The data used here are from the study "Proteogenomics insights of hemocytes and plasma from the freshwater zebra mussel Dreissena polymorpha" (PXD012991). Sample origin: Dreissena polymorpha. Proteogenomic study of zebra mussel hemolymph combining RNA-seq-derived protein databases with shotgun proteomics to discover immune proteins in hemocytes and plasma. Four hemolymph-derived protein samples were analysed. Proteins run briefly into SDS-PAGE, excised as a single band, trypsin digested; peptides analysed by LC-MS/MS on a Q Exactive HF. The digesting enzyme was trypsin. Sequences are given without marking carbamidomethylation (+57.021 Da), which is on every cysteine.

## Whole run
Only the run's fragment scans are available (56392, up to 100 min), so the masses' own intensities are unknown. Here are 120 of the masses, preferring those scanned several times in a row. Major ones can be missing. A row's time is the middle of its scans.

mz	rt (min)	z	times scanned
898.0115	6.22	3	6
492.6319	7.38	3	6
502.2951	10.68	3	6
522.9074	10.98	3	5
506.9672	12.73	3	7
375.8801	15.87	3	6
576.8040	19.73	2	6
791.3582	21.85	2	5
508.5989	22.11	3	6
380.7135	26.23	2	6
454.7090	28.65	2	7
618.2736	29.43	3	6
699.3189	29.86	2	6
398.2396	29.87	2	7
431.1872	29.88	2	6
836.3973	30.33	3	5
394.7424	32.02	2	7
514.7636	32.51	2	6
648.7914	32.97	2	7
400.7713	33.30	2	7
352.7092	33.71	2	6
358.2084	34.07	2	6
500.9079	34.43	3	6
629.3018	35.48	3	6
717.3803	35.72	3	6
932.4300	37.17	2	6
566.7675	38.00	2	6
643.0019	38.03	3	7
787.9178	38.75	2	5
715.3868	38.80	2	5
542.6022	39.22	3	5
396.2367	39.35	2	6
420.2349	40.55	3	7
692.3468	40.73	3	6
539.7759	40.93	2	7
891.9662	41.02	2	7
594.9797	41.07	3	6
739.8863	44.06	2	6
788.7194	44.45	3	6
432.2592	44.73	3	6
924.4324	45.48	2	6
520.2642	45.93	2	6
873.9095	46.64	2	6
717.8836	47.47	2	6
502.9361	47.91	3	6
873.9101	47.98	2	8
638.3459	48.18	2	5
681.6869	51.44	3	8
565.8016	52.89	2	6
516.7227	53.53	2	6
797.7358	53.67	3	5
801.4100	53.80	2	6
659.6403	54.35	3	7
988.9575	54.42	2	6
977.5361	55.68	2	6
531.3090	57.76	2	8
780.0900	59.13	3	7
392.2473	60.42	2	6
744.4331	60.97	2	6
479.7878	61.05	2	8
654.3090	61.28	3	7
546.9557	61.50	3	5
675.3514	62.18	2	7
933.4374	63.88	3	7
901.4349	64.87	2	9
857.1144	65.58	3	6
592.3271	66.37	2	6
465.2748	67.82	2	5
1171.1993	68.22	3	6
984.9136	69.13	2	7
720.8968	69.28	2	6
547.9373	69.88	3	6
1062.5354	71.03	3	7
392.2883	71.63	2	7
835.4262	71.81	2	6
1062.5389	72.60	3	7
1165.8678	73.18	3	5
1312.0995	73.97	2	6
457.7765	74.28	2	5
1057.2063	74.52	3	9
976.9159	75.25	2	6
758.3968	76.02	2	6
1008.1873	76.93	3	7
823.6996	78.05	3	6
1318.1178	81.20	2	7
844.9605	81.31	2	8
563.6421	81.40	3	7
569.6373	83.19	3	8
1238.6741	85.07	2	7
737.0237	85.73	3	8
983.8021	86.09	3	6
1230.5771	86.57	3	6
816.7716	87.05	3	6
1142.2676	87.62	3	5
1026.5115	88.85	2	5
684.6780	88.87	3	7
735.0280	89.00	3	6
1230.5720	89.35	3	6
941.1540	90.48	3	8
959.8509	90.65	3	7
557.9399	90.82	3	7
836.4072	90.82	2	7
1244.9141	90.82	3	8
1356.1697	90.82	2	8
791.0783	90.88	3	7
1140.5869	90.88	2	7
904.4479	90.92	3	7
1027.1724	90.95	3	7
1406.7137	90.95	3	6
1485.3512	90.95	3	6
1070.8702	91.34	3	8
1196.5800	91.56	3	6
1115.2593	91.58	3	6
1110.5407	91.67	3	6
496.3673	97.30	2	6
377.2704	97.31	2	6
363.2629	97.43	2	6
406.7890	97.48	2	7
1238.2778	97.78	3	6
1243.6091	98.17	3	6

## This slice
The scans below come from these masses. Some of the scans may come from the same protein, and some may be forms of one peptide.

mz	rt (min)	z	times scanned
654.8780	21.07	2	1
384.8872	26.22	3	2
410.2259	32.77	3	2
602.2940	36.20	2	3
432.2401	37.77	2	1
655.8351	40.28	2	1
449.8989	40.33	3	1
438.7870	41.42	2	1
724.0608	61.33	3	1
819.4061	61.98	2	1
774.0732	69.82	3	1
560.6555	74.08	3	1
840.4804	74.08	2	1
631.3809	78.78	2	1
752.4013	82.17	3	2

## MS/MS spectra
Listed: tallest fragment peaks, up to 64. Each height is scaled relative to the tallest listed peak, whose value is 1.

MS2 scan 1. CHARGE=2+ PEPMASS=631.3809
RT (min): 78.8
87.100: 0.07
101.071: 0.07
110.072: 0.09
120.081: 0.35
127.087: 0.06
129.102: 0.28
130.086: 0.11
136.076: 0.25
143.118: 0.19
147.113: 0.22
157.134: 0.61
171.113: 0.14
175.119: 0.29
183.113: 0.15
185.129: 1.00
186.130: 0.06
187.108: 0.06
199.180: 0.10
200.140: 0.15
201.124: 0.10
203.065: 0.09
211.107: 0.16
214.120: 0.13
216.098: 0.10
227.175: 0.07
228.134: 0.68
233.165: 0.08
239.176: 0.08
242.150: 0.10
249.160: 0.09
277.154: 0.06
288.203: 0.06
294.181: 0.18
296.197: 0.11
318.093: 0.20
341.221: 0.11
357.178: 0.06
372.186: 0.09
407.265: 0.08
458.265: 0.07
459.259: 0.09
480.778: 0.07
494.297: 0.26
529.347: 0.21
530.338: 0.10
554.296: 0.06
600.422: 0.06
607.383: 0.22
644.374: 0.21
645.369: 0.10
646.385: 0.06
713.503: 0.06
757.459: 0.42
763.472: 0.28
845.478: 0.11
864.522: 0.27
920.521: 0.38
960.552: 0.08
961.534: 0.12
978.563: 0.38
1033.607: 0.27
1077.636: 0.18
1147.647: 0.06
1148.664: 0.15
Ions assigned:
- y1 +K, 147.113
- y2 +F, 294.181
- y3 +L, 407.265
- y4 +S, 494.297
- y5 +L, 607.383
- y7 +GV, 763.472
- y8 +T, 864.522
- y9 +N, 978.563
- y10 +V, 1077.636
- y11 +A, 1148.664
- b2 +IA, 185.129
- y1-H2O, 129.102
- y1-NH3, 130.086
- y2-NH3, 277.154
- y9-H2O, 960.552
- y9-NH3, 961.534
- y9-H2O^2+, 480.778
- a2, 157.134
- int(AV-CO), 143.118
- int(AV), 171.113
- int(LS-H2O), 183.113
- int(LS), 201.124
- int(VN), 214.120
- int(NT), 216.098
- int(VNTG), 372.186
- immonium F, 120.081
- b2 isotope, 186.130
Peptide: IAVNTGVLSLFK (prob. 99%)
From: Laminin G domain-containing protein (DPMN_186673, A0A9D4I9K3)

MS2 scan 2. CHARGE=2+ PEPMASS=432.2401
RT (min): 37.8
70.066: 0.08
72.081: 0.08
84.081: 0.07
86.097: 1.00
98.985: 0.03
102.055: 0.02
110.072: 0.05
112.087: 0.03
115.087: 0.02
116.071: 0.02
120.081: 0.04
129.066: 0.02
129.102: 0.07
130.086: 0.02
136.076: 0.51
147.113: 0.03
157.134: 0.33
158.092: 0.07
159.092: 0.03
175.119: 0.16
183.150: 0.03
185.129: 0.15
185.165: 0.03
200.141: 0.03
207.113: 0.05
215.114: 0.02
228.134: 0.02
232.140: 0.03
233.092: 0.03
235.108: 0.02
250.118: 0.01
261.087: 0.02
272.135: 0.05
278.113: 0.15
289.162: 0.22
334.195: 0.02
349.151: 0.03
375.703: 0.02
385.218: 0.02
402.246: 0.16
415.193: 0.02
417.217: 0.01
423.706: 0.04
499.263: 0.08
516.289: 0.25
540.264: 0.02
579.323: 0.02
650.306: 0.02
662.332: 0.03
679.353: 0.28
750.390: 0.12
Ions assigned:
- y1 +R, 175.119
- y2 +G, 232.140
- y3 +G, 289.162
- y4 +I, 402.246
- y5 +N, 516.289
- y6 +Y, 679.353
- y7 +A, 750.390
- b2 +LA, 185.129
- y1-NH3, 158.092
- y2-NH3, 215.114
- y3-NH3, 272.135
- y4-NH3, 385.218
- y5-NH3, 499.263
- y6-NH3, 662.332
- a2, 157.134
- int(NI-CO), 200.141
- int(AY-CO), 207.113
- int(NI), 228.134
- int(AY), 235.108
- int(YN-CO), 250.118
- int(YN), 278.113
- int(AYN), 349.151
- immonium L/I, 86.097
- immonium R-NH3, 112.087
- immonium Y, 136.076
Peptide: LAYNIGGR (prob. 99%)
From: Laminin G domain-containing protein (DPMN_186673, A0A9D4I9K3)

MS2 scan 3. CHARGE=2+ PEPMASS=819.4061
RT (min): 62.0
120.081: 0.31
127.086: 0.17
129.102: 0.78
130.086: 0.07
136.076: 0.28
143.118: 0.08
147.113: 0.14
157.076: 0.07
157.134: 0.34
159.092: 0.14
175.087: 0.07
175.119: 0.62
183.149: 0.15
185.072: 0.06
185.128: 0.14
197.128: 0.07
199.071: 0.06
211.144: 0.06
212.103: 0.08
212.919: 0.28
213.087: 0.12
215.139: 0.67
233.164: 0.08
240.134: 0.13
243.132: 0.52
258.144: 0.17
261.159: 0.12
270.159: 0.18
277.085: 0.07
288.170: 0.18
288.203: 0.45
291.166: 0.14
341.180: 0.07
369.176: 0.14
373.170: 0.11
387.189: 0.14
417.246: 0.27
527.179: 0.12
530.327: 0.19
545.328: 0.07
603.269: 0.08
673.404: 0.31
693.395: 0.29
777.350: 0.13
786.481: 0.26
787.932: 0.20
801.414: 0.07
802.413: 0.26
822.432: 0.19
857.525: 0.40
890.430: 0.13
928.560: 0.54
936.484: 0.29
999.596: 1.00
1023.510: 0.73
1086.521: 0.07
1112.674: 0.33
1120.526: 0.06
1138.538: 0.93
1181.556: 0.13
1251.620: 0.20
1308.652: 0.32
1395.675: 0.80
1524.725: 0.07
Ions assigned:
- y1 +R, 175.119
- y2 +I, 288.203
- y3 +E, 417.246
- y4 +I, 530.327
- y5 +Y, 693.395
- y6 +E, 822.432
- y7 +N, 936.484
- y8 +S, 1023.510
- y9 +D, 1138.538
- y10 +L, 1251.620
- y11 +G, 1308.652
- y12 +S, 1395.675
- y13 +E, 1524.725
- b2 +IE, 243.132
- b4 +SG, 387.189
- y9-H2O, 1120.526
- b4-H2O, 369.176
- a2, 215.139
- int(SGL-H2O), 240.134
- int(SGL), 258.144
- int(SGLD), 373.170
- immonium Y, 136.076
Peptide: IESGLDSNEYIEIR (prob. 99%)
From: Laminin G domain-containing protein (DPMN_186673, A0A9D4I9K3)
Another precursor seems to contribute: YSEM[+15.9949]IAAALGALKER (2+), giving b4 527.179, y6 673.404, y7 786.481, y8 857.525, y9 928.560, y10 999.596, y11 1112.674

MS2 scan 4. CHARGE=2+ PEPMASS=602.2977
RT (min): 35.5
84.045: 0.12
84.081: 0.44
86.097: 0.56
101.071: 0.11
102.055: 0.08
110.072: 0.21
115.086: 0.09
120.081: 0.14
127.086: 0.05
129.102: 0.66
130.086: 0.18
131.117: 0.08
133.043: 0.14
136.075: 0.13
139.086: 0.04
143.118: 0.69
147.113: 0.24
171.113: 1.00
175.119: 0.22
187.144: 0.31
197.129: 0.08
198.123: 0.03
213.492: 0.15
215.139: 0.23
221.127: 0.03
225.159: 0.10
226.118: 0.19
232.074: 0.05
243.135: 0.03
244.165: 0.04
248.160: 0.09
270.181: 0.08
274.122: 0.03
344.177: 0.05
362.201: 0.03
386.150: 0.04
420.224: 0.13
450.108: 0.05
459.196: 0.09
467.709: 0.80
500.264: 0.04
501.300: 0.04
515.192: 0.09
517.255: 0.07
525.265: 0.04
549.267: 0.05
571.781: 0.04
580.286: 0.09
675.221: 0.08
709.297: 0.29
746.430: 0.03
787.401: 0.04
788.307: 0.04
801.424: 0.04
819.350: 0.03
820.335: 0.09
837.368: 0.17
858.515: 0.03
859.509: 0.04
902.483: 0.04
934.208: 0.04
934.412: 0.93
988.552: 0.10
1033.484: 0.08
Ions assigned:
- y1 +K, 147.113
- y3 +CL, 420.224
- y4 +E, 549.267
- y5 +C, 709.297
- y6 +Q, 837.368
- y7 +P, 934.412
- y7^2+, 467.709
- y8 +V, 1033.484
- b2 +AV, 171.113
- b3 +V, 270.181
- y1-H2O, 129.102
- y1-NH3, 130.086
- y6-H2O, 819.350
- y6-NH3, 820.335
- y7-NH3^2+, 459.196
- a2, 143.118
- int(VP), 197.129
- int(PQ-CO), 198.123
- int(PQ), 226.118
- int(CL), 274.122
- int(PQC), 386.150
- int(CEC), 450.108
- int(PQCE), 515.192
- int(PQCEC), 675.221
- int(PQCECL), 788.307
- immonium E-H2O, 84.045
- immonium K-NH3, 84.081
- immonium L/I, 86.097
- immonium Q, 101.071
- immonium E, 102.055
- immonium C(cam), 133.043
Peptide: AVVPQCECLK (prob. 99%)
From: Phosphoglycerate mutase (DPMN_164016, A0A9D4ESX3)

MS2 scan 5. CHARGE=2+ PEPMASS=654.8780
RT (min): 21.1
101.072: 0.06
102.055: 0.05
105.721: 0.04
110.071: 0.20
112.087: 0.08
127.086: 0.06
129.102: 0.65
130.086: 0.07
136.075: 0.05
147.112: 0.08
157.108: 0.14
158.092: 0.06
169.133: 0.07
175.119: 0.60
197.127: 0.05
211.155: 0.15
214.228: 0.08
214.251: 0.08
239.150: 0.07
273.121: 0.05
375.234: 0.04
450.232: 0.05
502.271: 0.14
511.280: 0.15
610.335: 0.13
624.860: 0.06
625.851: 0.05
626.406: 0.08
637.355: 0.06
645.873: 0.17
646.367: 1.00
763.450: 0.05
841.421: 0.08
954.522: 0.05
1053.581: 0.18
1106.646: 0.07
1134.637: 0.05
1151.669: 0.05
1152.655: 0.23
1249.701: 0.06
Ions assigned:
- y1 +R, 175.119
- y3 +SL, 375.234
- y8, 841.421
- y9 +I, 954.522
- y10 +V, 1053.581
- y11 +V, 1152.655
- b6, 626.406
- b7 +H, 763.450
- b10^2+ +GNS, 511.280
- b11 +L, 1134.637
- y1-H2O, 157.108
- y1-NH3, 158.092
- b2-NH3, 239.150
- b10-H2O^2+, 502.271
- a11, 1106.646
- precursor-H2O^2+, 645.873
- precursor-NH3^2+, 646.367
- immonium H, 110.071
- immonium R-NH3, 112.087
Peptide: RVVISAHGNSLR (prob. 99%)
From: Phosphoglycerate mutase (DPMN_164016, A0A9D4ESX3)

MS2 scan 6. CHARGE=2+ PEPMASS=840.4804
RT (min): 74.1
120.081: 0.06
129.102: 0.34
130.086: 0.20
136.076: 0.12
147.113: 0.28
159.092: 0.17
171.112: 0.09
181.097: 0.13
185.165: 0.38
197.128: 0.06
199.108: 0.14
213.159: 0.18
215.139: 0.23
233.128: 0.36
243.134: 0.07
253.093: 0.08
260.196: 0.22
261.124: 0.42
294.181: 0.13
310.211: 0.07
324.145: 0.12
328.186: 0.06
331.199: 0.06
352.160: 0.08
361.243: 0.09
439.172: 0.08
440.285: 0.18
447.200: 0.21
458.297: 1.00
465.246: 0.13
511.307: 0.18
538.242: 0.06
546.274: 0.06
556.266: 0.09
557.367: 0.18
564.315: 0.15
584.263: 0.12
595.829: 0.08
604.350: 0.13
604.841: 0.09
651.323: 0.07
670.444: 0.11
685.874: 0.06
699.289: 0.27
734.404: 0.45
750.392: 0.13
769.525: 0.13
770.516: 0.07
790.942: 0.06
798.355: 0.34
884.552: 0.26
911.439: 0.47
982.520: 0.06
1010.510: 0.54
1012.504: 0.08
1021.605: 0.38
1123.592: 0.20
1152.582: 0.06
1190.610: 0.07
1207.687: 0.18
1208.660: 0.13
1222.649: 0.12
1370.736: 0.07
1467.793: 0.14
Ions assigned:
- y1 +K, 147.113
- y2 +I, 260.196
- y3 +T, 361.243
- y4 +P, 458.297
- y5 +V, 557.367
- y6 +I, 670.444
- y7 +V, 769.525
- y8 +D, 884.552
- y9 +H, 1021.605
- y9^2+, 511.307
- y10 +W, 1207.687
- y10^2+, 604.350
- y11 +Y, 1370.736
- y11^2+, 685.874
- y12 +P, 1467.793
- y12^2+, 734.404
- y13^2+ +L, 790.942
- b2 +VL, 213.159
- b3 +P, 310.211
- b7, 911.439
- b8 +V, 1010.510
- b9 +I, 1123.592
- b10 +V, 1222.649
- y1-H2O, 129.102
- y1-NH3, 130.086
- y4-H2O, 440.285
- y10-NH3^2+, 595.829
- a2, 185.165
- a8, 982.520
- int(PT-CO), 171.112
- int(PT-H2O), 181.097
- int(VP), 197.128
- int(PT), 199.108
- int(TI), 215.139
- int(PY-CO), 233.128
- int(HD), 253.093
- int(PY), 261.124
- int(WH), 324.145
- int(DVI), 328.186
- int(HDV), 352.160
- int(WHD), 439.172
- int(PYW), 447.200
- int(HDVI), 465.246
- int(WHDV), 538.242
- int(PYWH), 584.263
- int(PYWHD), 699.289
- int(PYWHDV), 798.355
- immonium Y, 136.076
- immonium W, 159.092
Peptide: VLPYWHDVIVPTIK (prob. 99%)
From: Phosphoglycerate mutase (DPMN_164016, A0A9D4ESX3)

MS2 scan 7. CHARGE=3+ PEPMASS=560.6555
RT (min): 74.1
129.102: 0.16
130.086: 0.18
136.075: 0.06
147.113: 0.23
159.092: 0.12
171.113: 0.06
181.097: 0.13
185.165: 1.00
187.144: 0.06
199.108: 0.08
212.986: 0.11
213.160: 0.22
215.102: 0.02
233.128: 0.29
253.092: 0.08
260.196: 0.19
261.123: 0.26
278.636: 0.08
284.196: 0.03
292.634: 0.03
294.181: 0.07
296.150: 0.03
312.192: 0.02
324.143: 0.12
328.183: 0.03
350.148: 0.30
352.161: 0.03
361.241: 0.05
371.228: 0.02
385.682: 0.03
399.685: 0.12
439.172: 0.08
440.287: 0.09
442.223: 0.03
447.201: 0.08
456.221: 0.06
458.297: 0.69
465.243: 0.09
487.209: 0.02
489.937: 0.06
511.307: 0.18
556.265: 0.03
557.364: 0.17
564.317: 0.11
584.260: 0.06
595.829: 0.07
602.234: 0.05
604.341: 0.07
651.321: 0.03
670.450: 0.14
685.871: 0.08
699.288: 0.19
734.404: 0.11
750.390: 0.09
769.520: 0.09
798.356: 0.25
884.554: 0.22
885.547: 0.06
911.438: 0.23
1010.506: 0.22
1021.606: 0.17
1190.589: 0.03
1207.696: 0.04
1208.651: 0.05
Same neutral mass as scan 6, in a different charge state and at about the same time. The peaks in common include that scan's y7, y8, y9, y9^2+, y10, y10^2+, y11^2+ and y12^2+.
Ions assigned:
- y1 +K, 147.113
- y2 +I, 260.196
- y3 +T, 361.241
- y4 +P, 458.297
- y5 +V, 557.364
- y6 +I, 670.450
- y7 +V, 769.520
- y8 +D, 884.554
- y9 +H, 1021.606
- y9^2+, 511.307
- y10 +W, 1207.696
- y10^2+, 604.341
- y11^2+ +Y, 685.871
- y12^2+ +P, 734.404
- y12^3+, 489.937
- b2 +VL, 213.160
- b7, 911.438
- b7^2+, 456.221
- b8 +V, 1010.506
- y1-H2O, 129.102
- y1-NH3, 130.086
- y4-H2O, 440.287
- y10-NH3^2+, 595.829
- a2, 185.165
- int(PT-CO), 171.113
- int(PT-H2O), 181.097
- int(PT), 199.108
- int(DV), 215.102
- int(PY-CO), 233.128
- int(HD), 253.092
- int(PY), 261.123
- int(PTI-H2O), 294.181
- int(WH-CO), 296.150
- int(PTI), 312.192
- int(WH), 324.143
- int(YW), 350.148
- int(HDV), 352.161
- int(WHD), 439.172
- int(PYW), 447.201
- int(HDVI), 465.243
- int(YWH), 487.209
- int(PYWH), 584.260
- int(YWHD), 602.234
- int(PYWHD), 699.288
- int(PYWHDV), 798.356
- immonium Y, 136.075
- immonium W, 159.092
Peptide: VLPYWHDVIVPTIK (prob. 99%)
From: Phosphoglycerate mutase (DPMN_164016, A0A9D4ESX3)

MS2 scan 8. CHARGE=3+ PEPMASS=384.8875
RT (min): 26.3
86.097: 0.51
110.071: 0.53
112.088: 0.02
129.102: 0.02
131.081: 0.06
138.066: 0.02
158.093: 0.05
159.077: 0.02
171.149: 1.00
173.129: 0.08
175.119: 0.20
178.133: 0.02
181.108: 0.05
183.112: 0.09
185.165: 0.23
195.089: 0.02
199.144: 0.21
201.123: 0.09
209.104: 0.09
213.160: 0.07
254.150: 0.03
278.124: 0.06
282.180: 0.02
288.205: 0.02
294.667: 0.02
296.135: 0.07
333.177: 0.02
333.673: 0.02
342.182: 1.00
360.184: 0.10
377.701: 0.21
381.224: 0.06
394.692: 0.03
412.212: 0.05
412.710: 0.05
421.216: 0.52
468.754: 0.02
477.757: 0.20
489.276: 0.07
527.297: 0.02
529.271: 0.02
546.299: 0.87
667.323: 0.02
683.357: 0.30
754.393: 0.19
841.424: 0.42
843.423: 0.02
Ions assigned:
- y1 +R, 175.119
- y2 +L, 288.205
- y4 +NS, 489.276
- y5 +G, 546.299
- y6 +H, 683.357
- y6^2+, 342.182
- y7 +A, 754.393
- y7^2+, 377.701
- y8 +S, 841.424
- y8^2+, 421.216
- y9^2+ +I, 477.757
- y10^2+ +V, 527.297
- b2 +VV, 199.144
- y1-NH3, 158.093
- y5-NH3, 529.271
- y6-H2O^2+, 333.177
- y6-NH3^2+, 333.673
- y8-H2O^2+, 412.212
- y9-H2O^2+, 468.754
- a2, 171.149
- int(SA-CO), 131.081
- int(SA), 159.077
- int(IS-CO), 173.129
- int(AH-CO), 181.108
- int(IS-H2O), 183.112
- int(VI-CO), 185.165
- int(HG), 195.089
- int(IS), 201.123
- int(AH), 209.104
- int(VI), 213.160
- int(SAH-H2O), 278.124
- int(SAH), 296.135
- immonium L/I, 86.097
- immonium H, 110.071
- immonium R-NH3, 112.088
- y8-H2O^2+ isotope, 412.710
Peptide: VVISAHGNSLR (prob. 99%)
From: Phosphoglycerate mutase (DPMN_164016, A0A9D4ESX3)

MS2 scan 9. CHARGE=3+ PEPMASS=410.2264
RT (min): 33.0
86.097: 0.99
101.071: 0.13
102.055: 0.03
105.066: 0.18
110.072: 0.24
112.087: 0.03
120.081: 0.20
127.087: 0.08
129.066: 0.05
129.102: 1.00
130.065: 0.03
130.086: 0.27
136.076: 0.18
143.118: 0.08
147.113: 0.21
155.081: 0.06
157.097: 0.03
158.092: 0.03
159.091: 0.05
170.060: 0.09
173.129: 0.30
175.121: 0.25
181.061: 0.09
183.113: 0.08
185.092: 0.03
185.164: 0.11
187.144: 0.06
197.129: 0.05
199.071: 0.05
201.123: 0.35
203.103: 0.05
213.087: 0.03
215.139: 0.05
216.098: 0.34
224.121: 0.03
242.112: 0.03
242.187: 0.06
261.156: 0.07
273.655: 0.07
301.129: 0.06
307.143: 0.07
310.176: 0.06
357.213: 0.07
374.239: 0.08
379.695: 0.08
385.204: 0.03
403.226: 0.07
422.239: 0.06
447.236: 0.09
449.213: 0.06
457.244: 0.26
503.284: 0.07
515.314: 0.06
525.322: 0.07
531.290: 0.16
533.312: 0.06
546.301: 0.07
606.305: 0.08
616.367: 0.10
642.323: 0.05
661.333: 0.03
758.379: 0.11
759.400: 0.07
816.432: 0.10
Ions assigned: no assignments
Peptide: not identified

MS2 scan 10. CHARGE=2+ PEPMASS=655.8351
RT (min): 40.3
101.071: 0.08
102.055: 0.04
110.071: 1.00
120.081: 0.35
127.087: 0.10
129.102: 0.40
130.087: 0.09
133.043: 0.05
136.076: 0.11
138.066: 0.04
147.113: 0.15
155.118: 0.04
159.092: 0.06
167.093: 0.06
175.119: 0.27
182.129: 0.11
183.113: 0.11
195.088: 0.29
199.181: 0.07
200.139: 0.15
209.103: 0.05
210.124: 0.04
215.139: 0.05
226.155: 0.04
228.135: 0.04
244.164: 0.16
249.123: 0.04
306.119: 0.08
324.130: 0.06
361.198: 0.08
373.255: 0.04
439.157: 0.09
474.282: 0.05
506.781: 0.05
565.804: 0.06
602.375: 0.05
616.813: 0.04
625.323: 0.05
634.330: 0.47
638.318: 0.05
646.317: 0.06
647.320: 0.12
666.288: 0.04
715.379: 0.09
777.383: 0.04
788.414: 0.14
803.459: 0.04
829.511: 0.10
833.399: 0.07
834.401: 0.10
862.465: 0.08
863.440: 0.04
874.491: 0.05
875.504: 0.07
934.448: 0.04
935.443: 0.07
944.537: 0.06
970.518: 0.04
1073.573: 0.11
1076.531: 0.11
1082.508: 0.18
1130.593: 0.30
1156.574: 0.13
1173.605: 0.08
Ions assigned:
- y1 +R, 175.119
- y2 +W, 361.198
- y3 +I, 474.282
- y9, 1173.605
- b2 +HG, 195.088
- b3 +E, 324.130
- b4 +D, 439.157
- b6 +QV, 666.288
- y7-NH3, 970.518
- y9-NH3, 1156.574
- b3-H2O, 306.119
- a2, 167.093
- precursor-NH3^2+, 647.320
- immonium Q, 101.071
- immonium E, 102.055
- immonium H, 110.071
- immonium W, 159.092
Peptide: HGEDQVK[+43.0058]IWR (prob. 90%)
From: Phosphoglycerate mutase (DPMN_164016, A0A9D4ESX3)

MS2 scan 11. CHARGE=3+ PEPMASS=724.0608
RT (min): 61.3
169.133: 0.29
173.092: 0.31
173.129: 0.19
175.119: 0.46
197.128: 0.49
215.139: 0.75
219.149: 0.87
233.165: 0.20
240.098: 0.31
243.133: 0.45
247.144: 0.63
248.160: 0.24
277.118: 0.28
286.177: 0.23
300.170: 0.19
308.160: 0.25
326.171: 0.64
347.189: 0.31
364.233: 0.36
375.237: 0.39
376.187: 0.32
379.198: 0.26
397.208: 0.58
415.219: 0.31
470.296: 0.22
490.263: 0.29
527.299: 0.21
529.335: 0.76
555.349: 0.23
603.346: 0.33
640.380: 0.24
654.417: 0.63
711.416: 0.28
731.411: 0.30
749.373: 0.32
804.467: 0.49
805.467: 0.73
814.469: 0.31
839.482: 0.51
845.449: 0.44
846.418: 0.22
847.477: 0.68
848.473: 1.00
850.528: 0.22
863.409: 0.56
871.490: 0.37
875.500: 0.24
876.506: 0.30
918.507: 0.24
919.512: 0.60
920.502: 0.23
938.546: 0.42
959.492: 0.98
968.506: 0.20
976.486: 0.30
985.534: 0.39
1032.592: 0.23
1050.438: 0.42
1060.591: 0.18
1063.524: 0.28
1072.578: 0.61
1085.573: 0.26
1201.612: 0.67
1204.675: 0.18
Ions assigned:
- y3 +AEK, 347.189
- y7, 749.373
- y8 +N, 863.409
- y9 +L, 976.486
- y10 +S, 1063.524
- b5, 555.349
- b6 +V, 654.417
- b8 +PV, 850.528
- b13^2+, 711.416
- precursor^2+, 1085.573
Peptide: ALKLEVPVEQSLNSTDVAEK (prob. 90%); LLHYLAQVM[+15.9949]VNGPSTPLATK as its M+1 isotope (prob. 5%)
From: ATP citrate synthase (DPMN_063159, A0A9D4CAR3)
Another precursor seems to contribute: VFELNNQLDTVR (2+), giving y1 175.119, b2 247.144, y3 375.237, b3 376.187, y4 490.263, y5 603.346, y7 845.449, y8 959.492, y9 1072.578, y10 1201.612

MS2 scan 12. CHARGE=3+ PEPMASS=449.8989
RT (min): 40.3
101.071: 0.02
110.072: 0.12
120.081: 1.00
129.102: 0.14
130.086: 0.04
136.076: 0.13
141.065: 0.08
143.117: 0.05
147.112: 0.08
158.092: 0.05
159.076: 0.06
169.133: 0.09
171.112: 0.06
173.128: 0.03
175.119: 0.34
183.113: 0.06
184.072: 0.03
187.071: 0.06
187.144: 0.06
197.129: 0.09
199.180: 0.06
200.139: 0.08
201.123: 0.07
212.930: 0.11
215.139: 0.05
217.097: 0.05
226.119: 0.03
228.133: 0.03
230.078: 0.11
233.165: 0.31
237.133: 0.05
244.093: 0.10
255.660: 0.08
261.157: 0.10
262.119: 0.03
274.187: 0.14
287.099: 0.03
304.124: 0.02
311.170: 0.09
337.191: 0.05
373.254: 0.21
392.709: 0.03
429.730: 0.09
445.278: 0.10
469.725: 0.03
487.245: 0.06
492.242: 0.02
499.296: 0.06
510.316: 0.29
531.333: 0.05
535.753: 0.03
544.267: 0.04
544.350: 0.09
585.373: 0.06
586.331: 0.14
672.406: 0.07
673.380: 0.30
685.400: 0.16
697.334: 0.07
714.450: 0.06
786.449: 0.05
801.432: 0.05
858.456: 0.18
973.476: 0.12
Ions assigned:
- y1 +R, 175.119
- y2 +V, 274.187
- y3 +V, 373.254
- y4 +H, 510.316
- y4^2+, 255.660
- y5 +Y, 673.380
- y5^2+, 337.191
- y6 +Q, 801.432
- y7 +G, 858.456
- y7^2+, 429.730
- y8 +D, 973.476
- y8^2+, 487.245
- y9^2+ +N, 544.267
- b2 +LF, 261.157
- y1-NH3, 158.092
- y6-NH3^2+, 392.709
- y9-NH3^2+, 535.753
- a2, 233.165
- int(ND), 230.078
- int(HV), 237.133
- int(FN), 262.119
- int(NDG), 287.099
- immonium Q, 101.071
- immonium H, 110.072
- immonium F, 120.081
- immonium Y, 136.076
Peptide: LFNDGQYHVVR (prob. 99%)
From: Laminin G domain-containing protein (DPMN_186673, A0A9D4I9K3)

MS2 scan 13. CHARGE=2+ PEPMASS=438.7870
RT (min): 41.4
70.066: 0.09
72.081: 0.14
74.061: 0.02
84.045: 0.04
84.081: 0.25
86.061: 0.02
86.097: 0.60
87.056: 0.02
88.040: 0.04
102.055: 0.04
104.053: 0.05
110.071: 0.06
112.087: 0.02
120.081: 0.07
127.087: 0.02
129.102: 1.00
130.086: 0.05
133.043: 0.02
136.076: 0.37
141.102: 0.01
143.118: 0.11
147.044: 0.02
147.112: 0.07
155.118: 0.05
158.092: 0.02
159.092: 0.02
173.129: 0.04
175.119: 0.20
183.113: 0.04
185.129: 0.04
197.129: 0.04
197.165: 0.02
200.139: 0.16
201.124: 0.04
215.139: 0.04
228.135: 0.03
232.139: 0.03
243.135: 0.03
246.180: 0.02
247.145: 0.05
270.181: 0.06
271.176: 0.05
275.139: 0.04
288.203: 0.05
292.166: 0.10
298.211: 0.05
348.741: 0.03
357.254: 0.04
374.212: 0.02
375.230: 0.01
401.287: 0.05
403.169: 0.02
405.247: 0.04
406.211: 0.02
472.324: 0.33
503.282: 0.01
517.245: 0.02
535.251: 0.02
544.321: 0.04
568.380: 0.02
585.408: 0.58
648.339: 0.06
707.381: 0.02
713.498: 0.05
Ions assigned:
- y1 +R, 175.119
- y2 +I, 288.203
- y3 +L, 401.287
- y4 +A, 472.324
- y5 +I, 585.408
- y6 +K, 713.498
- y6^2+, 357.254
- b2 +YK, 292.166
- b3 +I, 405.247
- y1-NH3, 158.092
- y2-NH3, 271.176
- y5-NH3, 568.380
- y6-NH3^2+, 348.741
- b2-NH3, 275.139
- int(IA), 185.129
- int(IAL), 298.211
- immonium K-NH3, 84.081
- immonium L/I, 86.097
- immonium R-NH3, 112.087
- immonium Y, 136.076
Peptide: YKIALIR (prob. 95%)
From: Phosphoglycerate mutase (DPMN_164016, A0A9D4ESX3)

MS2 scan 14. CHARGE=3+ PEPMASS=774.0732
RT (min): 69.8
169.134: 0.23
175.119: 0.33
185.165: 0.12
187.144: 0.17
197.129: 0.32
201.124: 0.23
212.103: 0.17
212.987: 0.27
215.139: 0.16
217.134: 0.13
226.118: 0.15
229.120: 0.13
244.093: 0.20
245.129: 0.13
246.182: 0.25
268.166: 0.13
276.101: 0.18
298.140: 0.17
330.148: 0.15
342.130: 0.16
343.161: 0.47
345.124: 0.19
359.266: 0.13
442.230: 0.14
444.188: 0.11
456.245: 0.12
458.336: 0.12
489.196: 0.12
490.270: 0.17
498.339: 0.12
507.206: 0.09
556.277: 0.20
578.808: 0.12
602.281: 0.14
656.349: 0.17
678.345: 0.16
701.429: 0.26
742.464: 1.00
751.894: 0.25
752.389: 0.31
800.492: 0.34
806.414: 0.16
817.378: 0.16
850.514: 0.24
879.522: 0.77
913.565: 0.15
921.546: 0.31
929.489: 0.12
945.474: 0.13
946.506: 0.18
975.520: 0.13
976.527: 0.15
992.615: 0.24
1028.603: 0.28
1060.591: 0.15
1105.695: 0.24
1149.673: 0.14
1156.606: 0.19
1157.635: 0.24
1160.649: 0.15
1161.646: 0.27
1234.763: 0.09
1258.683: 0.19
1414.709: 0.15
Ions assigned:
- y1 +R, 175.119
- y7, 850.514
- y8 +A, 921.546
- y10 +DI, 1149.673
- y4-NH3, 498.339
- b2-CH4SO, 197.129
Peptide: M[+15.9949]LKEQNYTFDIAFTSVLKR (prob. 60%)
From: Phosphoglycerate mutase (DPMN_164016, A0A9D4ESX3), if the peptide is right

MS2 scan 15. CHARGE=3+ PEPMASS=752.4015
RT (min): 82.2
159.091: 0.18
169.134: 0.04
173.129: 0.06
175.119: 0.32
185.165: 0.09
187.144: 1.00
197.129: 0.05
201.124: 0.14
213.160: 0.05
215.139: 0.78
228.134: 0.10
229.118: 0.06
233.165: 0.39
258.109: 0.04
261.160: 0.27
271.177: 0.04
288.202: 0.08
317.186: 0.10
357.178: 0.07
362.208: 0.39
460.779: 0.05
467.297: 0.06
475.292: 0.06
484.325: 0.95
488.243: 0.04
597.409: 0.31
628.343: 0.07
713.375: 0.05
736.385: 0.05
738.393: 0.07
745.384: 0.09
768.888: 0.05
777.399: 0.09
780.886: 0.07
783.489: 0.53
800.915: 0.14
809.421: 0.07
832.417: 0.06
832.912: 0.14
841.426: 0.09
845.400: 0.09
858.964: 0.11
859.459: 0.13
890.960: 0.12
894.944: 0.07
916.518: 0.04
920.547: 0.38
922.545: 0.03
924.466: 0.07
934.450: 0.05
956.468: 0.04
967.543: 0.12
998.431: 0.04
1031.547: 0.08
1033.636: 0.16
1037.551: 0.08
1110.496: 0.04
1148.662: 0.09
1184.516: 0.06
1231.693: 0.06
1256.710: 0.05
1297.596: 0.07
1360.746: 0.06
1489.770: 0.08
Ions assigned:
- y1 +R, 175.119
- y2 +I, 288.202
- y4 +PV, 484.325
- y5 +I, 597.409
- y6 +W, 783.489
- y7 +H, 920.547
- y7^2+, 460.779
- y8 +L, 1033.636
- y9 +D, 1148.662
- y12^2+ +EEM[+15.9949], 777.399
- y13^2+ +Q, 841.426
- y14^2+ +V, 890.960
- b2 +TL, 215.139
- b3 +F, 362.208
- b4 +I, 475.292
- y2-NH3, 271.177
- y4-NH3, 467.297
- y10-CH4SO, 1231.693
- y11-CH4SO, 1360.746
- y12-NH3^2+, 768.888
- y13-CH4SO^2+, 809.421
- y13-H2O^2+, 832.417
- y13-NH3^2+, 832.912
- y14-CH4SO^2+, 858.964
- b2-H2O, 197.129
- a2, 187.144
- int(IV-CO), 185.165
- int(DL-CO), 201.124
- int(IV), 213.160
- int(VQ), 228.134
- int(DL), 229.118
- int(LF-CO), 233.165
- int(QE), 258.109
- int(LF), 261.160
- int(VQE), 357.178
- immonium W, 159.091
- y14-CH4SO^2+ isotope, 859.459
Peptide: TLFIVQEEM[+15.9949]DLHWIPVIR (prob. 99%)
From: Phosphoglycerate mutase (DPMN_164016, A0A9D4ESX3)

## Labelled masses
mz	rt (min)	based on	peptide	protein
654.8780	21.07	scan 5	RVVISAHGNSLR	Phosphoglycerate mutase (A0A9D4ESX3)
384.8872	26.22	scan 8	VVISAHGNSLR	Phosphoglycerate mutase (A0A9D4ESX3)
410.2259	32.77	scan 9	unknown	-
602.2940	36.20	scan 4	AVVPQCECLK	Phosphoglycerate mutase (A0A9D4ESX3)
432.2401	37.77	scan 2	LAYNIGGR	Laminin G domain-containing protein (A0A9D4I9K3)
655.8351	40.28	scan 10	HGEDQVK[+43.0058]IWR	Phosphoglycerate mutase (A0A9D4ESX3)
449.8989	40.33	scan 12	LFNDGQYHVVR	Laminin G domain-containing protein (A0A9D4I9K3)
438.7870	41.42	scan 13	YKIALIR	Phosphoglycerate mutase (A0A9D4ESX3)
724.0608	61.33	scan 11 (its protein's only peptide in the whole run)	ALKLEVPVEQSLNSTDVAEK	ATP citrate synthase (A0A9D4CAR3) (rests on one peptide)
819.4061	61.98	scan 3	IESGLDSNEYIEIR	Laminin G domain-containing protein (A0A9D4I9K3)
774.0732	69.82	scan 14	M[+15.9949]LKEQNYTFDIAFTSVLKR (uncertain)	Phosphoglycerate mutase (A0A9D4ESX3), if the peptide is right
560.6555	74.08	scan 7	VLPYWHDVIVPTIK	Phosphoglycerate mutase (A0A9D4ESX3)
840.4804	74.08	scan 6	VLPYWHDVIVPTIK	Phosphoglycerate mutase (A0A9D4ESX3)
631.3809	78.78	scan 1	IAVNTGVLSLFK	Laminin G domain-containing protein (A0A9D4I9K3)
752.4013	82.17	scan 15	TLFIVQEEM[+15.9949]DLHWIPVIR	Phosphoglycerate mutase (A0A9D4ESX3)

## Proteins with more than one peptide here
- Scans 1, 2, 3 and 12: 4 peptides of Laminin G domain-containing protein (DPMN_186673, A0A9D4I9K3). These scans cover residues 38-45, 241-254, 279-289 and 308-319 of its 505 residues.
- Scans 4, 5, 6, 7, 8, 10, 13 and 15: 7 peptides of Phosphoglycerate mutase (DPMN_164016, A0A9D4ESX3). These scans cover residues 5-11, 67-84, 108-117, 147-156, 162-175 and 179-190 of its 251 residues. Scan 14 may belong here too.